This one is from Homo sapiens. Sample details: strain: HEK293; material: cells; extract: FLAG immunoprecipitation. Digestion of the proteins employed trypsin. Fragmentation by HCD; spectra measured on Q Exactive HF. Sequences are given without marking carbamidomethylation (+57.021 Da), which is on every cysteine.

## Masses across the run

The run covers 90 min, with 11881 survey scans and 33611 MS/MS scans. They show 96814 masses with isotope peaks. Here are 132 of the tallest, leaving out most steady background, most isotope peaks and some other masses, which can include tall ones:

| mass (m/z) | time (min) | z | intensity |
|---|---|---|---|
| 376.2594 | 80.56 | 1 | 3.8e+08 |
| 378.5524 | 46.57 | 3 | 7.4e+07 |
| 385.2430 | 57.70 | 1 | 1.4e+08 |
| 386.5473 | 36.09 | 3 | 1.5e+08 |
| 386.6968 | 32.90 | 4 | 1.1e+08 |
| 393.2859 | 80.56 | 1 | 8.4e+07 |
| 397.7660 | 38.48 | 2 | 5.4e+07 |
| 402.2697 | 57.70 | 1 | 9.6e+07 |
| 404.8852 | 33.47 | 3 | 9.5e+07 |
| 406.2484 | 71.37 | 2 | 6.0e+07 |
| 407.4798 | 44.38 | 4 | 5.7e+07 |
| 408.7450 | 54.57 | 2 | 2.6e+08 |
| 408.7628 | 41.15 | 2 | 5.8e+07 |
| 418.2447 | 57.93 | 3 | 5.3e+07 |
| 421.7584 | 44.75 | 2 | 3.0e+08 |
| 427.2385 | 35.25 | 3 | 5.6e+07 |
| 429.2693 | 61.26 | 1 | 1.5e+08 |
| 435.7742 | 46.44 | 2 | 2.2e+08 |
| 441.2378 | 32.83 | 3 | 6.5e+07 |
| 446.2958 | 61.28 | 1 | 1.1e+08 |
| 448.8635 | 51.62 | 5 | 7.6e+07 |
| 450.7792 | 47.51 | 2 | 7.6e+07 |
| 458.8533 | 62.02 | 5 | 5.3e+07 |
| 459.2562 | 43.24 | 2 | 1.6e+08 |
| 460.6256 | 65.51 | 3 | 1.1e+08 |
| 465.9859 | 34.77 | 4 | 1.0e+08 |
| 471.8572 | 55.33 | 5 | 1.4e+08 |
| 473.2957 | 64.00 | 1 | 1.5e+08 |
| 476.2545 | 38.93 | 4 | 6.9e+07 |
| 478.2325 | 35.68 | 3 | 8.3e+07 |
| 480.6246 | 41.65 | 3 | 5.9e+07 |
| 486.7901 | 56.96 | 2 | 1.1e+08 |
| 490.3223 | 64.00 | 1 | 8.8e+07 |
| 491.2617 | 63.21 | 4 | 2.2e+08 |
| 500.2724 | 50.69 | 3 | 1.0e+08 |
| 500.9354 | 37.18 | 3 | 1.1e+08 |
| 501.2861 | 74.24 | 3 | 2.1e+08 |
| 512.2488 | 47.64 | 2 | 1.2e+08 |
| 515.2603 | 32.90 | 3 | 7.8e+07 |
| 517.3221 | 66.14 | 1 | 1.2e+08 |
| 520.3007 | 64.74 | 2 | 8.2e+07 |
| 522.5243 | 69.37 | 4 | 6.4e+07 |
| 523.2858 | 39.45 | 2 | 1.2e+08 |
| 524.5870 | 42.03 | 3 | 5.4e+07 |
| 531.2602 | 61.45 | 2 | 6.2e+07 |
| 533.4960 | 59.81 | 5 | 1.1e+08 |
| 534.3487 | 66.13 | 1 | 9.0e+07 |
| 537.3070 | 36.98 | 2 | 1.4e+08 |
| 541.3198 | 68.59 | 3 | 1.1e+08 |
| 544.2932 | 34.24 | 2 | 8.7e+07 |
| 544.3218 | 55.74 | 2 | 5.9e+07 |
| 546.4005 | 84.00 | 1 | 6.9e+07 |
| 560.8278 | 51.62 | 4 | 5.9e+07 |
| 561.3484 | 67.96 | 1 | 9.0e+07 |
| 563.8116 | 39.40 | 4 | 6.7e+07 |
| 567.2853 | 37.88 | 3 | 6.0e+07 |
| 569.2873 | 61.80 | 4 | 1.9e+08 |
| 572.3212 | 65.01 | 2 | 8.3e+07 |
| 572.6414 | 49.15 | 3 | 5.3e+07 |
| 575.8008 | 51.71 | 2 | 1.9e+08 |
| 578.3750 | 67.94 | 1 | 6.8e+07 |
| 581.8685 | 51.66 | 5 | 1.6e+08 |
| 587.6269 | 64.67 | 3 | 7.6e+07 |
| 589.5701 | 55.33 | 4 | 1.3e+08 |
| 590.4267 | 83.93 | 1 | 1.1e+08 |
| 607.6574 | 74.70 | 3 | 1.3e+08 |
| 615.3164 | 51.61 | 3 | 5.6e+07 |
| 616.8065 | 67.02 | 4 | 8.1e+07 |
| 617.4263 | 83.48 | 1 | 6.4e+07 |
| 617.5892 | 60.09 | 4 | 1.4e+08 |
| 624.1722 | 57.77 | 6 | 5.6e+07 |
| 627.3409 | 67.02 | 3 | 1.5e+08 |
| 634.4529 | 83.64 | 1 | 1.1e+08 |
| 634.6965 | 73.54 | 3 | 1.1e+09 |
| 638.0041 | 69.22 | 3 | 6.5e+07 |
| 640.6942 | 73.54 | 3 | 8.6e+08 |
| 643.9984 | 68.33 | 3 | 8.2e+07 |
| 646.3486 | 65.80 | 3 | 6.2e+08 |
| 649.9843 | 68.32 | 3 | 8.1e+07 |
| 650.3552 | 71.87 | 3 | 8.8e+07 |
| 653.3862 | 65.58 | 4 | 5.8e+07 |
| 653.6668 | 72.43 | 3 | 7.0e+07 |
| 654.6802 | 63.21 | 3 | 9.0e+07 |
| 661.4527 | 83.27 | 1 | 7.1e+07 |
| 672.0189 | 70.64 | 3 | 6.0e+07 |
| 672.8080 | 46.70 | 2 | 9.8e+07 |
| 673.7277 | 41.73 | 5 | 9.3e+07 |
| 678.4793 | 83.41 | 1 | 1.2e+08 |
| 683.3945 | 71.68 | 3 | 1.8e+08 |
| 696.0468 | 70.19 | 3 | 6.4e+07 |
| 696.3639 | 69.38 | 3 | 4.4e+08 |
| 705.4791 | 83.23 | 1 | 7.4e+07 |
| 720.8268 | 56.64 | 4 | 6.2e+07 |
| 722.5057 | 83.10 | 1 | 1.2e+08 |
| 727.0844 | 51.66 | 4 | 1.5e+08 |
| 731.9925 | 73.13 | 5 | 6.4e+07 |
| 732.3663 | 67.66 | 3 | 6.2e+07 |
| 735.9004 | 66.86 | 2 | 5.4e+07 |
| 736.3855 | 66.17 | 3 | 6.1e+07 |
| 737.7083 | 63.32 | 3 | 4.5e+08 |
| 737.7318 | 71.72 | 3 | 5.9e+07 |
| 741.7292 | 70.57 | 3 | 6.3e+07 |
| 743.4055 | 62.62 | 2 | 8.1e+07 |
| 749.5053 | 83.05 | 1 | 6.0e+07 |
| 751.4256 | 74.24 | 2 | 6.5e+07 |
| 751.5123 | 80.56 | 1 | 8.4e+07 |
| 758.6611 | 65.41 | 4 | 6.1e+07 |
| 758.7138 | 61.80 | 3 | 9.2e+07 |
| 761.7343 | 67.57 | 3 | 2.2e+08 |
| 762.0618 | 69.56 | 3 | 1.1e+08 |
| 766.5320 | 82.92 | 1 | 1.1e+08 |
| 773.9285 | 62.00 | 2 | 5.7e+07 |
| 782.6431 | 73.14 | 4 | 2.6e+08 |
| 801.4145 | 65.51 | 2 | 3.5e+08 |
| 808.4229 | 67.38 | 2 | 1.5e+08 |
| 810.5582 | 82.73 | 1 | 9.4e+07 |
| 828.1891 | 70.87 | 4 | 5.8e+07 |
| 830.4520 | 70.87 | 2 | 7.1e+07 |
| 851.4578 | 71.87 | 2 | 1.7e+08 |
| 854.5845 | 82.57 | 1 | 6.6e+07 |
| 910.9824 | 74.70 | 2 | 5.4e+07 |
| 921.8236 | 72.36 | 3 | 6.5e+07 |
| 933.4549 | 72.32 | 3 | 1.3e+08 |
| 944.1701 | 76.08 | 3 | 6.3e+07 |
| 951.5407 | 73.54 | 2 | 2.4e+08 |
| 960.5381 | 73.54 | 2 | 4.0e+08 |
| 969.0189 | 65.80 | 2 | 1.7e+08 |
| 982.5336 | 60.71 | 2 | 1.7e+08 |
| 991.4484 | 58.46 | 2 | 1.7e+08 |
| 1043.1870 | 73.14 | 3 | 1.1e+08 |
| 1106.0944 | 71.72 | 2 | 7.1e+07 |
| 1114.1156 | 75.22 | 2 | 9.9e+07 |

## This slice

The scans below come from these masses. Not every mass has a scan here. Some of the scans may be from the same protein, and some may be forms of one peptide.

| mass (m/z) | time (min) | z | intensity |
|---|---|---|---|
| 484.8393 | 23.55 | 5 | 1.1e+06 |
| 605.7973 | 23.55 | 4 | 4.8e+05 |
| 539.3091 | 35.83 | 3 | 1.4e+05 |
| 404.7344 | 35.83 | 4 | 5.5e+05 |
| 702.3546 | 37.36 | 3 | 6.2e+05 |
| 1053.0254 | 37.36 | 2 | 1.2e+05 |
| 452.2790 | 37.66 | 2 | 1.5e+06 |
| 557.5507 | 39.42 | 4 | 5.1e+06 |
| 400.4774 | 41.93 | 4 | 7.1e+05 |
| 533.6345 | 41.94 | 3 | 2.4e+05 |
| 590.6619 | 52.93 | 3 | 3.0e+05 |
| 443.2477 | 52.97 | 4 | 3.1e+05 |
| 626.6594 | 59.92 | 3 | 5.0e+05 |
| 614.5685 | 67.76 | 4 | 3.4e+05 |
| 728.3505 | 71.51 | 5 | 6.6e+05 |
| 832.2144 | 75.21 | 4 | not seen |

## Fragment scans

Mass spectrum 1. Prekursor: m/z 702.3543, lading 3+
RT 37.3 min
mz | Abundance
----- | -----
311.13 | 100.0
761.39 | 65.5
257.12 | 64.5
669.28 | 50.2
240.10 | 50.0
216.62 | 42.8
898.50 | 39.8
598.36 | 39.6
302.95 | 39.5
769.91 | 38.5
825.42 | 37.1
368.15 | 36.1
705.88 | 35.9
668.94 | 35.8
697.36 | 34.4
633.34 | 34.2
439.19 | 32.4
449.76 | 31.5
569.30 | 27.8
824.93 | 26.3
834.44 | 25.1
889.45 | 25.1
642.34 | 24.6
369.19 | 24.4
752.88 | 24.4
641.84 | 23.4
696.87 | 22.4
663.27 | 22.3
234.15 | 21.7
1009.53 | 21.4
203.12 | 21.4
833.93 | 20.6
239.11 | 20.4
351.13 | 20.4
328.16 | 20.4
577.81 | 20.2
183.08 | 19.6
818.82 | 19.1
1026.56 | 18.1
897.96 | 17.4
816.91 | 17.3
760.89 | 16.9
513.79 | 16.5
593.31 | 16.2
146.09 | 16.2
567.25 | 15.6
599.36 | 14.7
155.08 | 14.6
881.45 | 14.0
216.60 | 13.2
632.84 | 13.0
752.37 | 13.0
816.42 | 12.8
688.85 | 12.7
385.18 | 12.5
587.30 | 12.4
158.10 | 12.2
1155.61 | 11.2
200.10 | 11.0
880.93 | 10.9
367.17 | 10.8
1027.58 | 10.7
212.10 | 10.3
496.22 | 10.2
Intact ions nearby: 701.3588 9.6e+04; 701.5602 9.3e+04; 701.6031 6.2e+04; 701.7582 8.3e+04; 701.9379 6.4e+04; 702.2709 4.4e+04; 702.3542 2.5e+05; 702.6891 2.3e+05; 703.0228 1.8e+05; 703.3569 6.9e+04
Peptide call: [Gln->pyro-Glu]-QAQQQQQQQQGSRPPGLSK - 99%
Protein: MAX gene-associated protein (MGA, Q8IWI9)
Peak assignments:
155.08  a2
183.08  b2
200.10  internal AQ
234.15  y2
257.12  internal QQ
311.13  b3
328.16  internal AQQ
385.18  internal QQQ
439.19  b4
449.76  y9²⁺
513.79  y10²⁺
567.25  b5
569.30  y11-NH3²⁺
577.81  y11²⁺
598.36  y6
632.84  y12-H2O²⁺
633.34  y12-NH3²⁺
641.84  y12²⁺
642.34  y12²⁺ iso1
696.87  y13-H2O²⁺
697.36  y13-NH3²⁺
705.88  y13²⁺
760.89  y14-H2O²⁺
761.39  y14-NH3²⁺
769.91  y14²⁺
824.93  y15-H2O²⁺
825.42  y15-NH3²⁺
833.93  y15²⁺
834.44  y15²⁺ iso1
889.45  y16-NH3²⁺
897.96  y16²⁺
898.50  y9
1009.53  y10-NH3
1026.56  y10

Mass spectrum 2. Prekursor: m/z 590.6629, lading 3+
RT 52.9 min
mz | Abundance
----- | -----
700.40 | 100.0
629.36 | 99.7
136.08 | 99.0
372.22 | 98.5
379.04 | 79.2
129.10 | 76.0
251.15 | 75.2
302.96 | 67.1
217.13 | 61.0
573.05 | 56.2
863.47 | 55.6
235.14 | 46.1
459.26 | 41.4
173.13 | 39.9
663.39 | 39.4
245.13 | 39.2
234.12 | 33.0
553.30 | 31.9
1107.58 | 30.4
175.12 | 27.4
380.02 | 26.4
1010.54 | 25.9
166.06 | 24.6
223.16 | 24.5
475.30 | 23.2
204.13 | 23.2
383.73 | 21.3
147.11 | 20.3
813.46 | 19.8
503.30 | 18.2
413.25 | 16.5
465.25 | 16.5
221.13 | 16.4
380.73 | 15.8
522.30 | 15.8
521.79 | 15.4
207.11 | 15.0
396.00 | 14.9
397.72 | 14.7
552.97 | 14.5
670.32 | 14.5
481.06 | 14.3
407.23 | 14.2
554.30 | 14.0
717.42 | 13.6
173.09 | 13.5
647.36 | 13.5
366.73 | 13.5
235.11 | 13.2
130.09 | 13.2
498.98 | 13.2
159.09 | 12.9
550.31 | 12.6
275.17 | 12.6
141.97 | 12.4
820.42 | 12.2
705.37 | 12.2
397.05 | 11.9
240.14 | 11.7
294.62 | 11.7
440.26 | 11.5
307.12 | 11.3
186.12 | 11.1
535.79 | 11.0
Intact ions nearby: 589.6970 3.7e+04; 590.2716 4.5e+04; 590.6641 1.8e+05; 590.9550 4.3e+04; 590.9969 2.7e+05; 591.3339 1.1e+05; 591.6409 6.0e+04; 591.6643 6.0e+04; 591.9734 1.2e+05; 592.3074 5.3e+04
Peptide call: LHGGKGLPFYAGLSPAGK - 99%
Protein: MAX gene-associated protein (MGA, Q8IWI9)
Peak assignments:
129.10  y1-H2O
130.09  y1-NH3
136.08  immonium Y
147.11  y1
186.12  y2-H2O
204.13  y2
207.11  internal YA-CO
217.13  internal PF-CO
221.13  y5-H2O²⁺
223.16  a2
235.11  internal YA
245.13  internal PF
251.15  b2
275.17  y3
372.22  y4
380.73  b8²⁺
459.26  y5
535.79  b10²⁺
550.31  b6
552.97  y17³⁺
554.30  y11²⁺
629.36  y7
647.36  b13-H2O²⁺
663.39  b7
700.40  y8
820.42  y17-NH3²⁺
863.47  y9
1010.54  y10
1107.58  y11

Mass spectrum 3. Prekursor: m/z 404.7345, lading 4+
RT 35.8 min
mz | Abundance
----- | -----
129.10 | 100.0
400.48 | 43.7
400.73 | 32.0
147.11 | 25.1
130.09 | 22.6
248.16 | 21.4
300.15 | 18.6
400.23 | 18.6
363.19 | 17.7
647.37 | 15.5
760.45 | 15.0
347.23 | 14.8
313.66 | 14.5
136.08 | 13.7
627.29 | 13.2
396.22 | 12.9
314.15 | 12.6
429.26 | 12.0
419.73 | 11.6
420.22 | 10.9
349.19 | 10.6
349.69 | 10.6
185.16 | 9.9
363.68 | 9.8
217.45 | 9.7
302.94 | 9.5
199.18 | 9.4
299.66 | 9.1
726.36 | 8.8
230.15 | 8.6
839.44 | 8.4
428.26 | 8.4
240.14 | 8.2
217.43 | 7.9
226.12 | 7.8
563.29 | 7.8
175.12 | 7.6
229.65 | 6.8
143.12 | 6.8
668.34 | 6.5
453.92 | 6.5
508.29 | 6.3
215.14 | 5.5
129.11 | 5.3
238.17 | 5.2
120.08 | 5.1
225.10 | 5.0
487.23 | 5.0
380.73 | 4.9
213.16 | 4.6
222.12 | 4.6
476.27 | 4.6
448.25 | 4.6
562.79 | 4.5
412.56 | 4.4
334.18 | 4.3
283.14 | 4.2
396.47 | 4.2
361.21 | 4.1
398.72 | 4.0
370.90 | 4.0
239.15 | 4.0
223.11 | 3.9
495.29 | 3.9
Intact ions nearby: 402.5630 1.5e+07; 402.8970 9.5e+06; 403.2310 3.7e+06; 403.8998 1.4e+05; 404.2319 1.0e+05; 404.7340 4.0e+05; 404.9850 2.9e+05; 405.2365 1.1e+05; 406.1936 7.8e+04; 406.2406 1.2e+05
Peptide call: QKYSHVILGDKVTK - 99%
Protein: MAX gene-associated protein (MGA, Q8IWI9)
Peak assignments:
120.08  b2-H2O²⁺
129.10  y1-H2O
130.09  y1-NH3
136.08  immonium Y
147.11  y1
185.16  internal VI-CO
213.16  internal VI
225.10  internal SH
229.65  y4-NH3²⁺
230.15  y2-H2O
238.17  y4²⁺
239.15  b2-H2O
240.14  b2-NH3
248.16  y2
313.66  b5-H2O²⁺
314.15  b5-NH3²⁺
347.23  y3
363.19  b6-H2O²⁺
363.68  b6-NH3²⁺
380.73  y7²⁺
400.23  parent-H2O⁴⁺
400.48  parent-NH3⁴⁺
400.73  parent-NH3⁴⁺ iso1
419.73  b7-H2O²⁺
420.22  b3
428.26  y8-H2O²⁺
453.92  y12³⁺
476.27  b8-H2O²⁺
487.23  internal YSHV
562.79  b10-NH3²⁺
627.29  b5-NH3
647.37  y6
726.36  b6-NH3
760.45  y7
839.44  b7-NH3

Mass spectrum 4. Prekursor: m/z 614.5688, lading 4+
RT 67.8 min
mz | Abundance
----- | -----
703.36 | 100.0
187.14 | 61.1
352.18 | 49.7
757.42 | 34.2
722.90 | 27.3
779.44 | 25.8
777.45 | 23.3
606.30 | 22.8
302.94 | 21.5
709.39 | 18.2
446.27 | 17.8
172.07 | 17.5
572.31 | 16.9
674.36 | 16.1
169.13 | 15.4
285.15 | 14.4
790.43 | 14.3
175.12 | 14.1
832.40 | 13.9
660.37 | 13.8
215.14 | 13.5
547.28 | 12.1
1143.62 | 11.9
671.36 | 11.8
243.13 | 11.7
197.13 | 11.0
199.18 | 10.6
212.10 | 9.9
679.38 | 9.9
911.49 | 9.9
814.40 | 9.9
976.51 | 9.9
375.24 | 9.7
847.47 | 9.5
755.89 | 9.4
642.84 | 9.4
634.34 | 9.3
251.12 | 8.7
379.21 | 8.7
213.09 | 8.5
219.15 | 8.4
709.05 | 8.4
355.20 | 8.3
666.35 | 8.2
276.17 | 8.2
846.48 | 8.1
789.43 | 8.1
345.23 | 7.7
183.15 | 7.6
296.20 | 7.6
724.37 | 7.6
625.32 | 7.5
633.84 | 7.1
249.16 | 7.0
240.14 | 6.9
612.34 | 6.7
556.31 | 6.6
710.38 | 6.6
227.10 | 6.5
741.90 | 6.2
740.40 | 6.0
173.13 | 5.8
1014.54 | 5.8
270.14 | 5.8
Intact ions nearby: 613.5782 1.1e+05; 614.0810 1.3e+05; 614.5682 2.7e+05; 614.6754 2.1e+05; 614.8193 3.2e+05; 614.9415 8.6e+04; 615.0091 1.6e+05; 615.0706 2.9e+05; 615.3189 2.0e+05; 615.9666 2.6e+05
Peptide call: MFKLDTGKMPVVYLEPCAVTR - 90%
Protein: MAX gene-associated protein (MGA, Q8IWI9)
Peak assignments:
175.12  y1
251.12  a2
276.17  y2
296.20  internal PVV
352.18  y6²⁺
375.24  y3
446.27  y4
606.30  y5
674.36  b12²⁺
703.36  y6
755.89  b13²⁺
814.40  y7-H2O
832.40  y7

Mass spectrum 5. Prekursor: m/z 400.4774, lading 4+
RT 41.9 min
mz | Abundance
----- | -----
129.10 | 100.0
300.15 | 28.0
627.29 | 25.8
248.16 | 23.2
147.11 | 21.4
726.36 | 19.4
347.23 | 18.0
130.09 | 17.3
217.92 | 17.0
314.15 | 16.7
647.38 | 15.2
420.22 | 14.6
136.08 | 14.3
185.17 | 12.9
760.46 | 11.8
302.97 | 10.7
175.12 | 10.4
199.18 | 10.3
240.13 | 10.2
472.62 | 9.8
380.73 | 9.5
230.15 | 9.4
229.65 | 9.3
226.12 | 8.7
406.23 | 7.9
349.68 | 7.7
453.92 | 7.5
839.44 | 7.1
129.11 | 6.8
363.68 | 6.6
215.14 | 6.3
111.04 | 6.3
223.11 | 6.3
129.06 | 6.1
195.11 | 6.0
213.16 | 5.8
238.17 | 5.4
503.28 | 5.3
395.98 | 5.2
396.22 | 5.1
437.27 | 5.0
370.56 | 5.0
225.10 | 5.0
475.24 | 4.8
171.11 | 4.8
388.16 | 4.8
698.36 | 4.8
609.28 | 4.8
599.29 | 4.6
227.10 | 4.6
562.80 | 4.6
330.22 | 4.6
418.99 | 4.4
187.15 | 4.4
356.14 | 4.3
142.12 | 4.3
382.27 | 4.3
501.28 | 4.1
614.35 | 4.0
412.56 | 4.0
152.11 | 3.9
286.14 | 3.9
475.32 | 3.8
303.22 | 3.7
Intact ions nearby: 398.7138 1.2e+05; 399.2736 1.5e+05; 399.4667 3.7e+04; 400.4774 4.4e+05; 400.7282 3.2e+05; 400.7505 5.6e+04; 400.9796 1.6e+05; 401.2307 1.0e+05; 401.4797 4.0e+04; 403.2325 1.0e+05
Relative to scan 3, this peptide measures about 17.03 Da lighter. Shared peaks include that scan's y1, y2, y3, y4²⁺, y6, y7, y7²⁺ and y12³⁺.
Peptide call: [Gln->pyro-Glu]-QKYSHVILGDKVTK - 99%
Protein: MAX gene-associated protein (MGA, Q8IWI9)
Peak assignments:
129.10  y1-H2O
130.09  y1-NH3
136.08  immonium Y
147.11  y1
171.11  internal LG
185.17  internal VI-CO
213.16  internal VI
223.11  b2-NH3
225.10  internal SH
229.65  y4-NH3²⁺
230.15  y2-H2O
238.17  y4²⁺
240.13  b2
248.16  y2
286.14  internal LGD
314.15  b5²⁺
347.23  y3
363.68  b6²⁺
370.56  y10³⁺
380.73  y7²⁺
388.16  internal YSH
395.98  parent-H2O⁴⁺
396.22  parent-NH3⁴⁺
420.22  b7²⁺
437.27  y8²⁺
453.92  y12³⁺
475.32  y4
562.80  b10²⁺
609.28  b5-H2O
627.29  b5
647.38  y6
698.36  a6
726.36  b6
760.46  y7
839.44  b7

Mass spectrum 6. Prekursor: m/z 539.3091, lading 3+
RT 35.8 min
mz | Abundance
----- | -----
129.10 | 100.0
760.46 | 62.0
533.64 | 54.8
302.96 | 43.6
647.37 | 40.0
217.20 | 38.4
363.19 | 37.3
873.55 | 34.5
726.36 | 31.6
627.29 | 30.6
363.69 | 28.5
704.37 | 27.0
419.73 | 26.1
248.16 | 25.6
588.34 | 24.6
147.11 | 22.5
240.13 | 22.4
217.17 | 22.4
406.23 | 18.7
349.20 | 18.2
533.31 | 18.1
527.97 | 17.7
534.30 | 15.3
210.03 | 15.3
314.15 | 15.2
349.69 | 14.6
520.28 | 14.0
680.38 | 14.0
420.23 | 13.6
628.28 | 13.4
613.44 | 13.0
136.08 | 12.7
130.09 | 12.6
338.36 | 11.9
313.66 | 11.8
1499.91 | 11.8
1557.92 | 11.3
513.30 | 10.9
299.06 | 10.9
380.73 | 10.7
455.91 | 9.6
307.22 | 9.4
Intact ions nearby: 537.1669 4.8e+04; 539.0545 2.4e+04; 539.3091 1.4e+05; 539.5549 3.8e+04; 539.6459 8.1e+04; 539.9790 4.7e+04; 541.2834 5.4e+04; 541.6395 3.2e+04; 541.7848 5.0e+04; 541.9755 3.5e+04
The same neutral mass as scan 3, at another charge and at about the same time. The peaks in common include that scan's b3, y1, y2, y6, y7 and y7²⁺.
Peptide call: QKYSHVILGDKVTK - 99%
Protein: MAX gene-associated protein (MGA, Q8IWI9)
Peak assignments:
129.10  y1-H2O
130.09  y1-NH3
136.08  immonium Y
147.11  y1
240.13  b2-NH3
248.16  y2
313.66  b5-H2O²⁺
314.15  b5-NH3²⁺
363.19  b6-H2O²⁺
363.69  b6-NH3²⁺
380.73  y7²⁺
419.73  b7-H2O²⁺
420.23  b3
533.31  parent-H2O³⁺
533.64  parent-NH3³⁺
627.29  b5-NH3
647.37  y6
680.38  y12²⁺
726.36  b6-NH3
760.46  y7
873.55  y8

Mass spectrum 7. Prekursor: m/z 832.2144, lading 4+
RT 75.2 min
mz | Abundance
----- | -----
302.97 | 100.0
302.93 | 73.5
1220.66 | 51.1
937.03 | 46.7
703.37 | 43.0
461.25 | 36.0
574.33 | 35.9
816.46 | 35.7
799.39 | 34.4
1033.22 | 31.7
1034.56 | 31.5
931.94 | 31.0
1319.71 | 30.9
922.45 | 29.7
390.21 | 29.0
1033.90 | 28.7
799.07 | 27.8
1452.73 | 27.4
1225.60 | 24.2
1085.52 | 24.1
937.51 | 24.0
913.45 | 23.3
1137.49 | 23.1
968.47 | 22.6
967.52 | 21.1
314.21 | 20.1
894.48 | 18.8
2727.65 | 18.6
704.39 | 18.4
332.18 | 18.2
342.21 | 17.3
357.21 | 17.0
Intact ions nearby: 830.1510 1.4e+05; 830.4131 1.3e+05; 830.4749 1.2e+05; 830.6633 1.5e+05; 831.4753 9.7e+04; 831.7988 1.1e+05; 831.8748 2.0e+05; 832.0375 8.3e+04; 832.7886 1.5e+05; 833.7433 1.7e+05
Peptide call: ILSILSQHINSNMPQSLKVGSFIIELASQR picked at isotope +2 - 80%; ILSILSQHIN[Deamidated]SNMPQSLKVGSFIIELASQR picked at isotope +1 - 5%
The 1 Da shift has two readings: isotope or deamidation.
Protein: MAX gene-associated protein (MGA, Q8IWI9)
Peak assignments for the leading candidate:
314.21  b3
390.21  y3
461.25  y4
574.33  y5
703.37  y6
816.46  y7
937.03  y17²⁺
1033.22  y28³⁺
1220.66  y11

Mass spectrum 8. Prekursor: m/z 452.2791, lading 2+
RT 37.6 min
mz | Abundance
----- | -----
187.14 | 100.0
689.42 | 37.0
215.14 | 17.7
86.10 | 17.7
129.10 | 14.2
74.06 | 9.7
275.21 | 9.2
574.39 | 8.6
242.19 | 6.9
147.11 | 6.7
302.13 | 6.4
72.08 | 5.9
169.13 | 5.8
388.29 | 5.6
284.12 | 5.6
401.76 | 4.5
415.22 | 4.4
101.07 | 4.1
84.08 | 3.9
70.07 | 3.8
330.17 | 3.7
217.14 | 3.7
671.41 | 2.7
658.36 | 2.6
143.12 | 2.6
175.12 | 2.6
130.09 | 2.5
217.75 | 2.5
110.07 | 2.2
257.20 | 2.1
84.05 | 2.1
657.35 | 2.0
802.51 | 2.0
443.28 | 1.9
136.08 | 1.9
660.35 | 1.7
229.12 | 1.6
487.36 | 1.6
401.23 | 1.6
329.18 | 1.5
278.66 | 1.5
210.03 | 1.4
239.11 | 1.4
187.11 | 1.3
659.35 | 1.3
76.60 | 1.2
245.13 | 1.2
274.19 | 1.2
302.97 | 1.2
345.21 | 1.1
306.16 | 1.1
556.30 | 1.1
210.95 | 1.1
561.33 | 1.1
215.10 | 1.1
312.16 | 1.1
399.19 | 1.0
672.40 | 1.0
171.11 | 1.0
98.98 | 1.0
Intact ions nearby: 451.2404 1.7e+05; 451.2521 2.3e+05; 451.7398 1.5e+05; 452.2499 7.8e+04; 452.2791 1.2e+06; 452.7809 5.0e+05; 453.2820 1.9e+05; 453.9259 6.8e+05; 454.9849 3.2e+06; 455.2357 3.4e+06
Peptide call: TLDSVLKK - 99%
Protein: MAX gene-associated protein (MGA, Q8IWI9) (or a close relative)
Peak assignments:
72.08  immonium V
74.06  a1
84.08  immonium K-NH3
86.10  immonium L/I
129.10  y1-H2O
130.09  y1-NH3
147.11  y1
187.14  a2
215.14  b2
229.12  internal LD
242.19  internal LK
257.20  y2-H2O
275.21  y2
284.12  internal DSV-H2O
302.13  internal DSV
312.16  b3-H2O
330.17  b3
345.21  y6²⁺
388.29  y3
399.19  b4-H2O
401.76  y7²⁺
415.22  internal LDSV
443.28  parent-H2O²⁺
487.36  y4
574.39  y5
671.41  y6-H2O
689.42  y6
802.51  y7

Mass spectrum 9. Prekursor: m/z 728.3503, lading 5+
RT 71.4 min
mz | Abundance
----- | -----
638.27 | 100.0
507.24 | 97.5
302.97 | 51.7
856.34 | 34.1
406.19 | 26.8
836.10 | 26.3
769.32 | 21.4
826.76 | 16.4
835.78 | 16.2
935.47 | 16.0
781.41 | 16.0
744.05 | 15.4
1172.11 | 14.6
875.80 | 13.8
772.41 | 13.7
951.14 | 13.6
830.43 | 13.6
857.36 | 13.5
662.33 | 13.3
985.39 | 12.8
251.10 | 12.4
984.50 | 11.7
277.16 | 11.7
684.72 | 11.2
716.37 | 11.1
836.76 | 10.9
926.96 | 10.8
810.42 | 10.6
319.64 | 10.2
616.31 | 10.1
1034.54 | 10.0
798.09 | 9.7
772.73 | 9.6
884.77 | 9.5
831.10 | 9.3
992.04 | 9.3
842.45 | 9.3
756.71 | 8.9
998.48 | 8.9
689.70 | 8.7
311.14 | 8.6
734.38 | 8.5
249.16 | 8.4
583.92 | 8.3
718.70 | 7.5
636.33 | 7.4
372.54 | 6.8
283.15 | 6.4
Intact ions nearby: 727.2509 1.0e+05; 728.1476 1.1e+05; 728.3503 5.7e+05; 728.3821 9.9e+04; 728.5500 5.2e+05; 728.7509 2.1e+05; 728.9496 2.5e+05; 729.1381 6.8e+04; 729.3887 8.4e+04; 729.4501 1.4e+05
Peptide call: SYTPKPNPVIREEDKDPVYLYFESMMTCAR picked at isotope +1 - 90%
Protein: MAX gene-associated protein (MGA, Q8IWI9)
Peak assignments:
249.16  internal YL-CO
251.10  b2
277.16  internal YL
283.15  internal YF-CO
311.14  internal YF
319.64  y5²⁺
406.19  y3
507.24  y4
638.27  y5
769.32  y6
781.41  b20³⁺
856.34  y7
884.77  b22³⁺
926.96  b16-NH3²⁺
935.47  b16²⁺
984.50  b9
985.39  y8

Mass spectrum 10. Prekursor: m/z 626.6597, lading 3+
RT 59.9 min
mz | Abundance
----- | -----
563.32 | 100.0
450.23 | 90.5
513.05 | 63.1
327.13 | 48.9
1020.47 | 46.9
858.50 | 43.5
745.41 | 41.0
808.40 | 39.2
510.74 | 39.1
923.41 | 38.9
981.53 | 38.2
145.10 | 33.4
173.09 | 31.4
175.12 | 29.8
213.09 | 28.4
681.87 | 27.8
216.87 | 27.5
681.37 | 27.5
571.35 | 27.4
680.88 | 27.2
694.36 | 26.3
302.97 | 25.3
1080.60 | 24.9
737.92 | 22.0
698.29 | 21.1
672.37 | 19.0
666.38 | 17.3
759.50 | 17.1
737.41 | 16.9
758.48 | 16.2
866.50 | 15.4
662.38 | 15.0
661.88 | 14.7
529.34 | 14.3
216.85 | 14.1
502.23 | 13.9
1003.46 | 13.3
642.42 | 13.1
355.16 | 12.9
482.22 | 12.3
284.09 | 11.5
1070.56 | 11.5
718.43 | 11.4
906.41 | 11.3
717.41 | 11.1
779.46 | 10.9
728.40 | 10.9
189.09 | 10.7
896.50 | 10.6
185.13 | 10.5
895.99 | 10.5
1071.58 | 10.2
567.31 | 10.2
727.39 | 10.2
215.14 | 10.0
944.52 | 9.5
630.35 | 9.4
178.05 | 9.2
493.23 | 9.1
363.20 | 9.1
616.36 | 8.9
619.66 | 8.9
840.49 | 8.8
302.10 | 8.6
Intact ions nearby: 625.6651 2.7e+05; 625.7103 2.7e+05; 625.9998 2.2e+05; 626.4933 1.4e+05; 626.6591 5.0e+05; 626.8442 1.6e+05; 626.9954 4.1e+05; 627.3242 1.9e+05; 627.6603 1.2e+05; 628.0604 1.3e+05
Peptide call: STVKISELPDNMLSTSR - 99%
Protein: MAX gene-associated protein (MGA, Q8IWI9)
Peak assignments:
175.12  y1
189.09  b2
213.09  internal PD
327.13  internal PDN
363.20  y3
450.23  y4
502.23  y9-NH3²⁺
510.74  y9²⁺
529.34  b5
563.32  y5
616.36  b6
694.36  y6
717.41  a7
727.39  b7-H2O
745.41  b7
808.40  y7
840.49  b8-H2O
858.50  b8
906.41  y8-NH3
1003.46  y9-NH3
1020.47  y9

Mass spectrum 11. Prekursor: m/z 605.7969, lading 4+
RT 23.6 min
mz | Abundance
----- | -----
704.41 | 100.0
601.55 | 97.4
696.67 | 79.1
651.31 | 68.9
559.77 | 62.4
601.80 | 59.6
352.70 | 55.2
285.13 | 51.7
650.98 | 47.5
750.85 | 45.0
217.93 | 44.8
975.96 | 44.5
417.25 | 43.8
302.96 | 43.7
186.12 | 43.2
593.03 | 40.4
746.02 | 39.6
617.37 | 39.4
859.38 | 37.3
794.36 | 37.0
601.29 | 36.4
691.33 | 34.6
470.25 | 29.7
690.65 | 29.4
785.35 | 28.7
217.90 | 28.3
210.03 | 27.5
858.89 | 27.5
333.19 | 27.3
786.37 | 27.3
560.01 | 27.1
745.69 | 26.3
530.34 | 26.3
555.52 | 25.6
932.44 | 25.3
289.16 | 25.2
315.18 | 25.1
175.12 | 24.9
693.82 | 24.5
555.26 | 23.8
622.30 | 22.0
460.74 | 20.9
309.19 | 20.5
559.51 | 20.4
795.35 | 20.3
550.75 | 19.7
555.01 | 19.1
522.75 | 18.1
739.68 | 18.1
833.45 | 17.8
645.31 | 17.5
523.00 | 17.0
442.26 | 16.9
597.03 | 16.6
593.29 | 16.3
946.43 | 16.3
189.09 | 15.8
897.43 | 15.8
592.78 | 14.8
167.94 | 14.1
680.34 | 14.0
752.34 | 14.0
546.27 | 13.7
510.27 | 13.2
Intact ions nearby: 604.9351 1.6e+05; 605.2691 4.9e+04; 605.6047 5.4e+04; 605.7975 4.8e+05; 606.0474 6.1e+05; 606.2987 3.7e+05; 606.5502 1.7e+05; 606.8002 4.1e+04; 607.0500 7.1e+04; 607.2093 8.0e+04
Peptide call: GKFHSASASRNEGGNSESSLKNR - 99%
Protein: MAX gene-associated protein (MGA, Q8IWI9)
Peak assignments:
175.12  y1
186.12  b2
285.13  internal FH
289.16  y2
309.19  y5²⁺
315.18  b3-H2O
333.19  b3
352.70  y6²⁺
417.25  y3
460.74  y8²⁺
470.25  b4
530.34  y4
546.27  y10²⁺
559.51  y21⁴⁺
601.29  parent-H2O⁴⁺
601.55  parent-NH3⁴⁺
601.80  parent-NH3⁴⁺ iso1
617.37  y5
650.98  y19³⁺
651.31  y19³⁺ iso1
693.82  b14²⁺
696.67  y20³⁺
704.41  y6
745.69  y21³⁺
746.02  y21³⁺ iso1
750.85  b15²⁺
785.35  b16-H2O²⁺
794.36  b16²⁺
833.45  y7
858.89  b17²⁺
932.44  y18²⁺
975.96  y19²⁺

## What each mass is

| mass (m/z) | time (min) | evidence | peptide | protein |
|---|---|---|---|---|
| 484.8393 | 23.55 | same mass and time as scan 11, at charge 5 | GKFHSASASRNEGGNSESSLKNR | MGA |
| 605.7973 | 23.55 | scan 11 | GKFHSASASRNEGGNSESSLKNR | MGA |
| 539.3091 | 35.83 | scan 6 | QKYSHVILGDKVTK | MGA |
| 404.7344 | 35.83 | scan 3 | QKYSHVILGDKVTK | MGA |
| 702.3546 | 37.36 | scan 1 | [Gln->pyro-Glu]-QAQQQQQQQQGSRPPGLSK | MGA |
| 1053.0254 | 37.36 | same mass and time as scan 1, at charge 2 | [Gln->pyro-Glu]-QAQQQQQQQQGSRPPGLSK | MGA |
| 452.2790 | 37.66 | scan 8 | TLDSVLKK | MGA (or a close relative) |
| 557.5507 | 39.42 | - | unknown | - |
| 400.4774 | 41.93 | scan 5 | [Gln->pyro-Glu]-QKYSHVILGDKVTK | MGA |
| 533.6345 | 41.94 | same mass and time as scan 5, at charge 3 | [Gln->pyro-Glu]-QKYSHVILGDKVTK | MGA |
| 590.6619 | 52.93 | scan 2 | LHGGKGLPFYAGLSPAGK | MGA |
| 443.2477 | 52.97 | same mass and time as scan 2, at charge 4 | LHGGKGLPFYAGLSPAGK | MGA |
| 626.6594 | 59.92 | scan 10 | STVKISELPDNMLSTSR | MGA |
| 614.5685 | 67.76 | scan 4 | MFKLDTGKMPVVYLEPCAVTR | MGA |
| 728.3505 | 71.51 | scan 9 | SYTPKPNPVIREEDKDPVYLYFESMMTCAR picked at isotope +1 | MGA |
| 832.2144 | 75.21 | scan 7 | ILSILSQHINSNMPQSLKVGSFIIELASQR picked at isotope +2 (uncertain) | MGA |

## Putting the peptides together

- Scans 1, 2, 3, 4, 5, 6, 7, 8, 9, 10 and 11: 9 peptides of MAX gene-associated protein (MGA, Q8IWI9). These scans cover residues 458-495, 797-819, 867-874, 927-940, 972-990, 1211-1240, 1351-1380 and 1444-1461 of its 3065 residues. 1 of the peptides could also come from a close relative.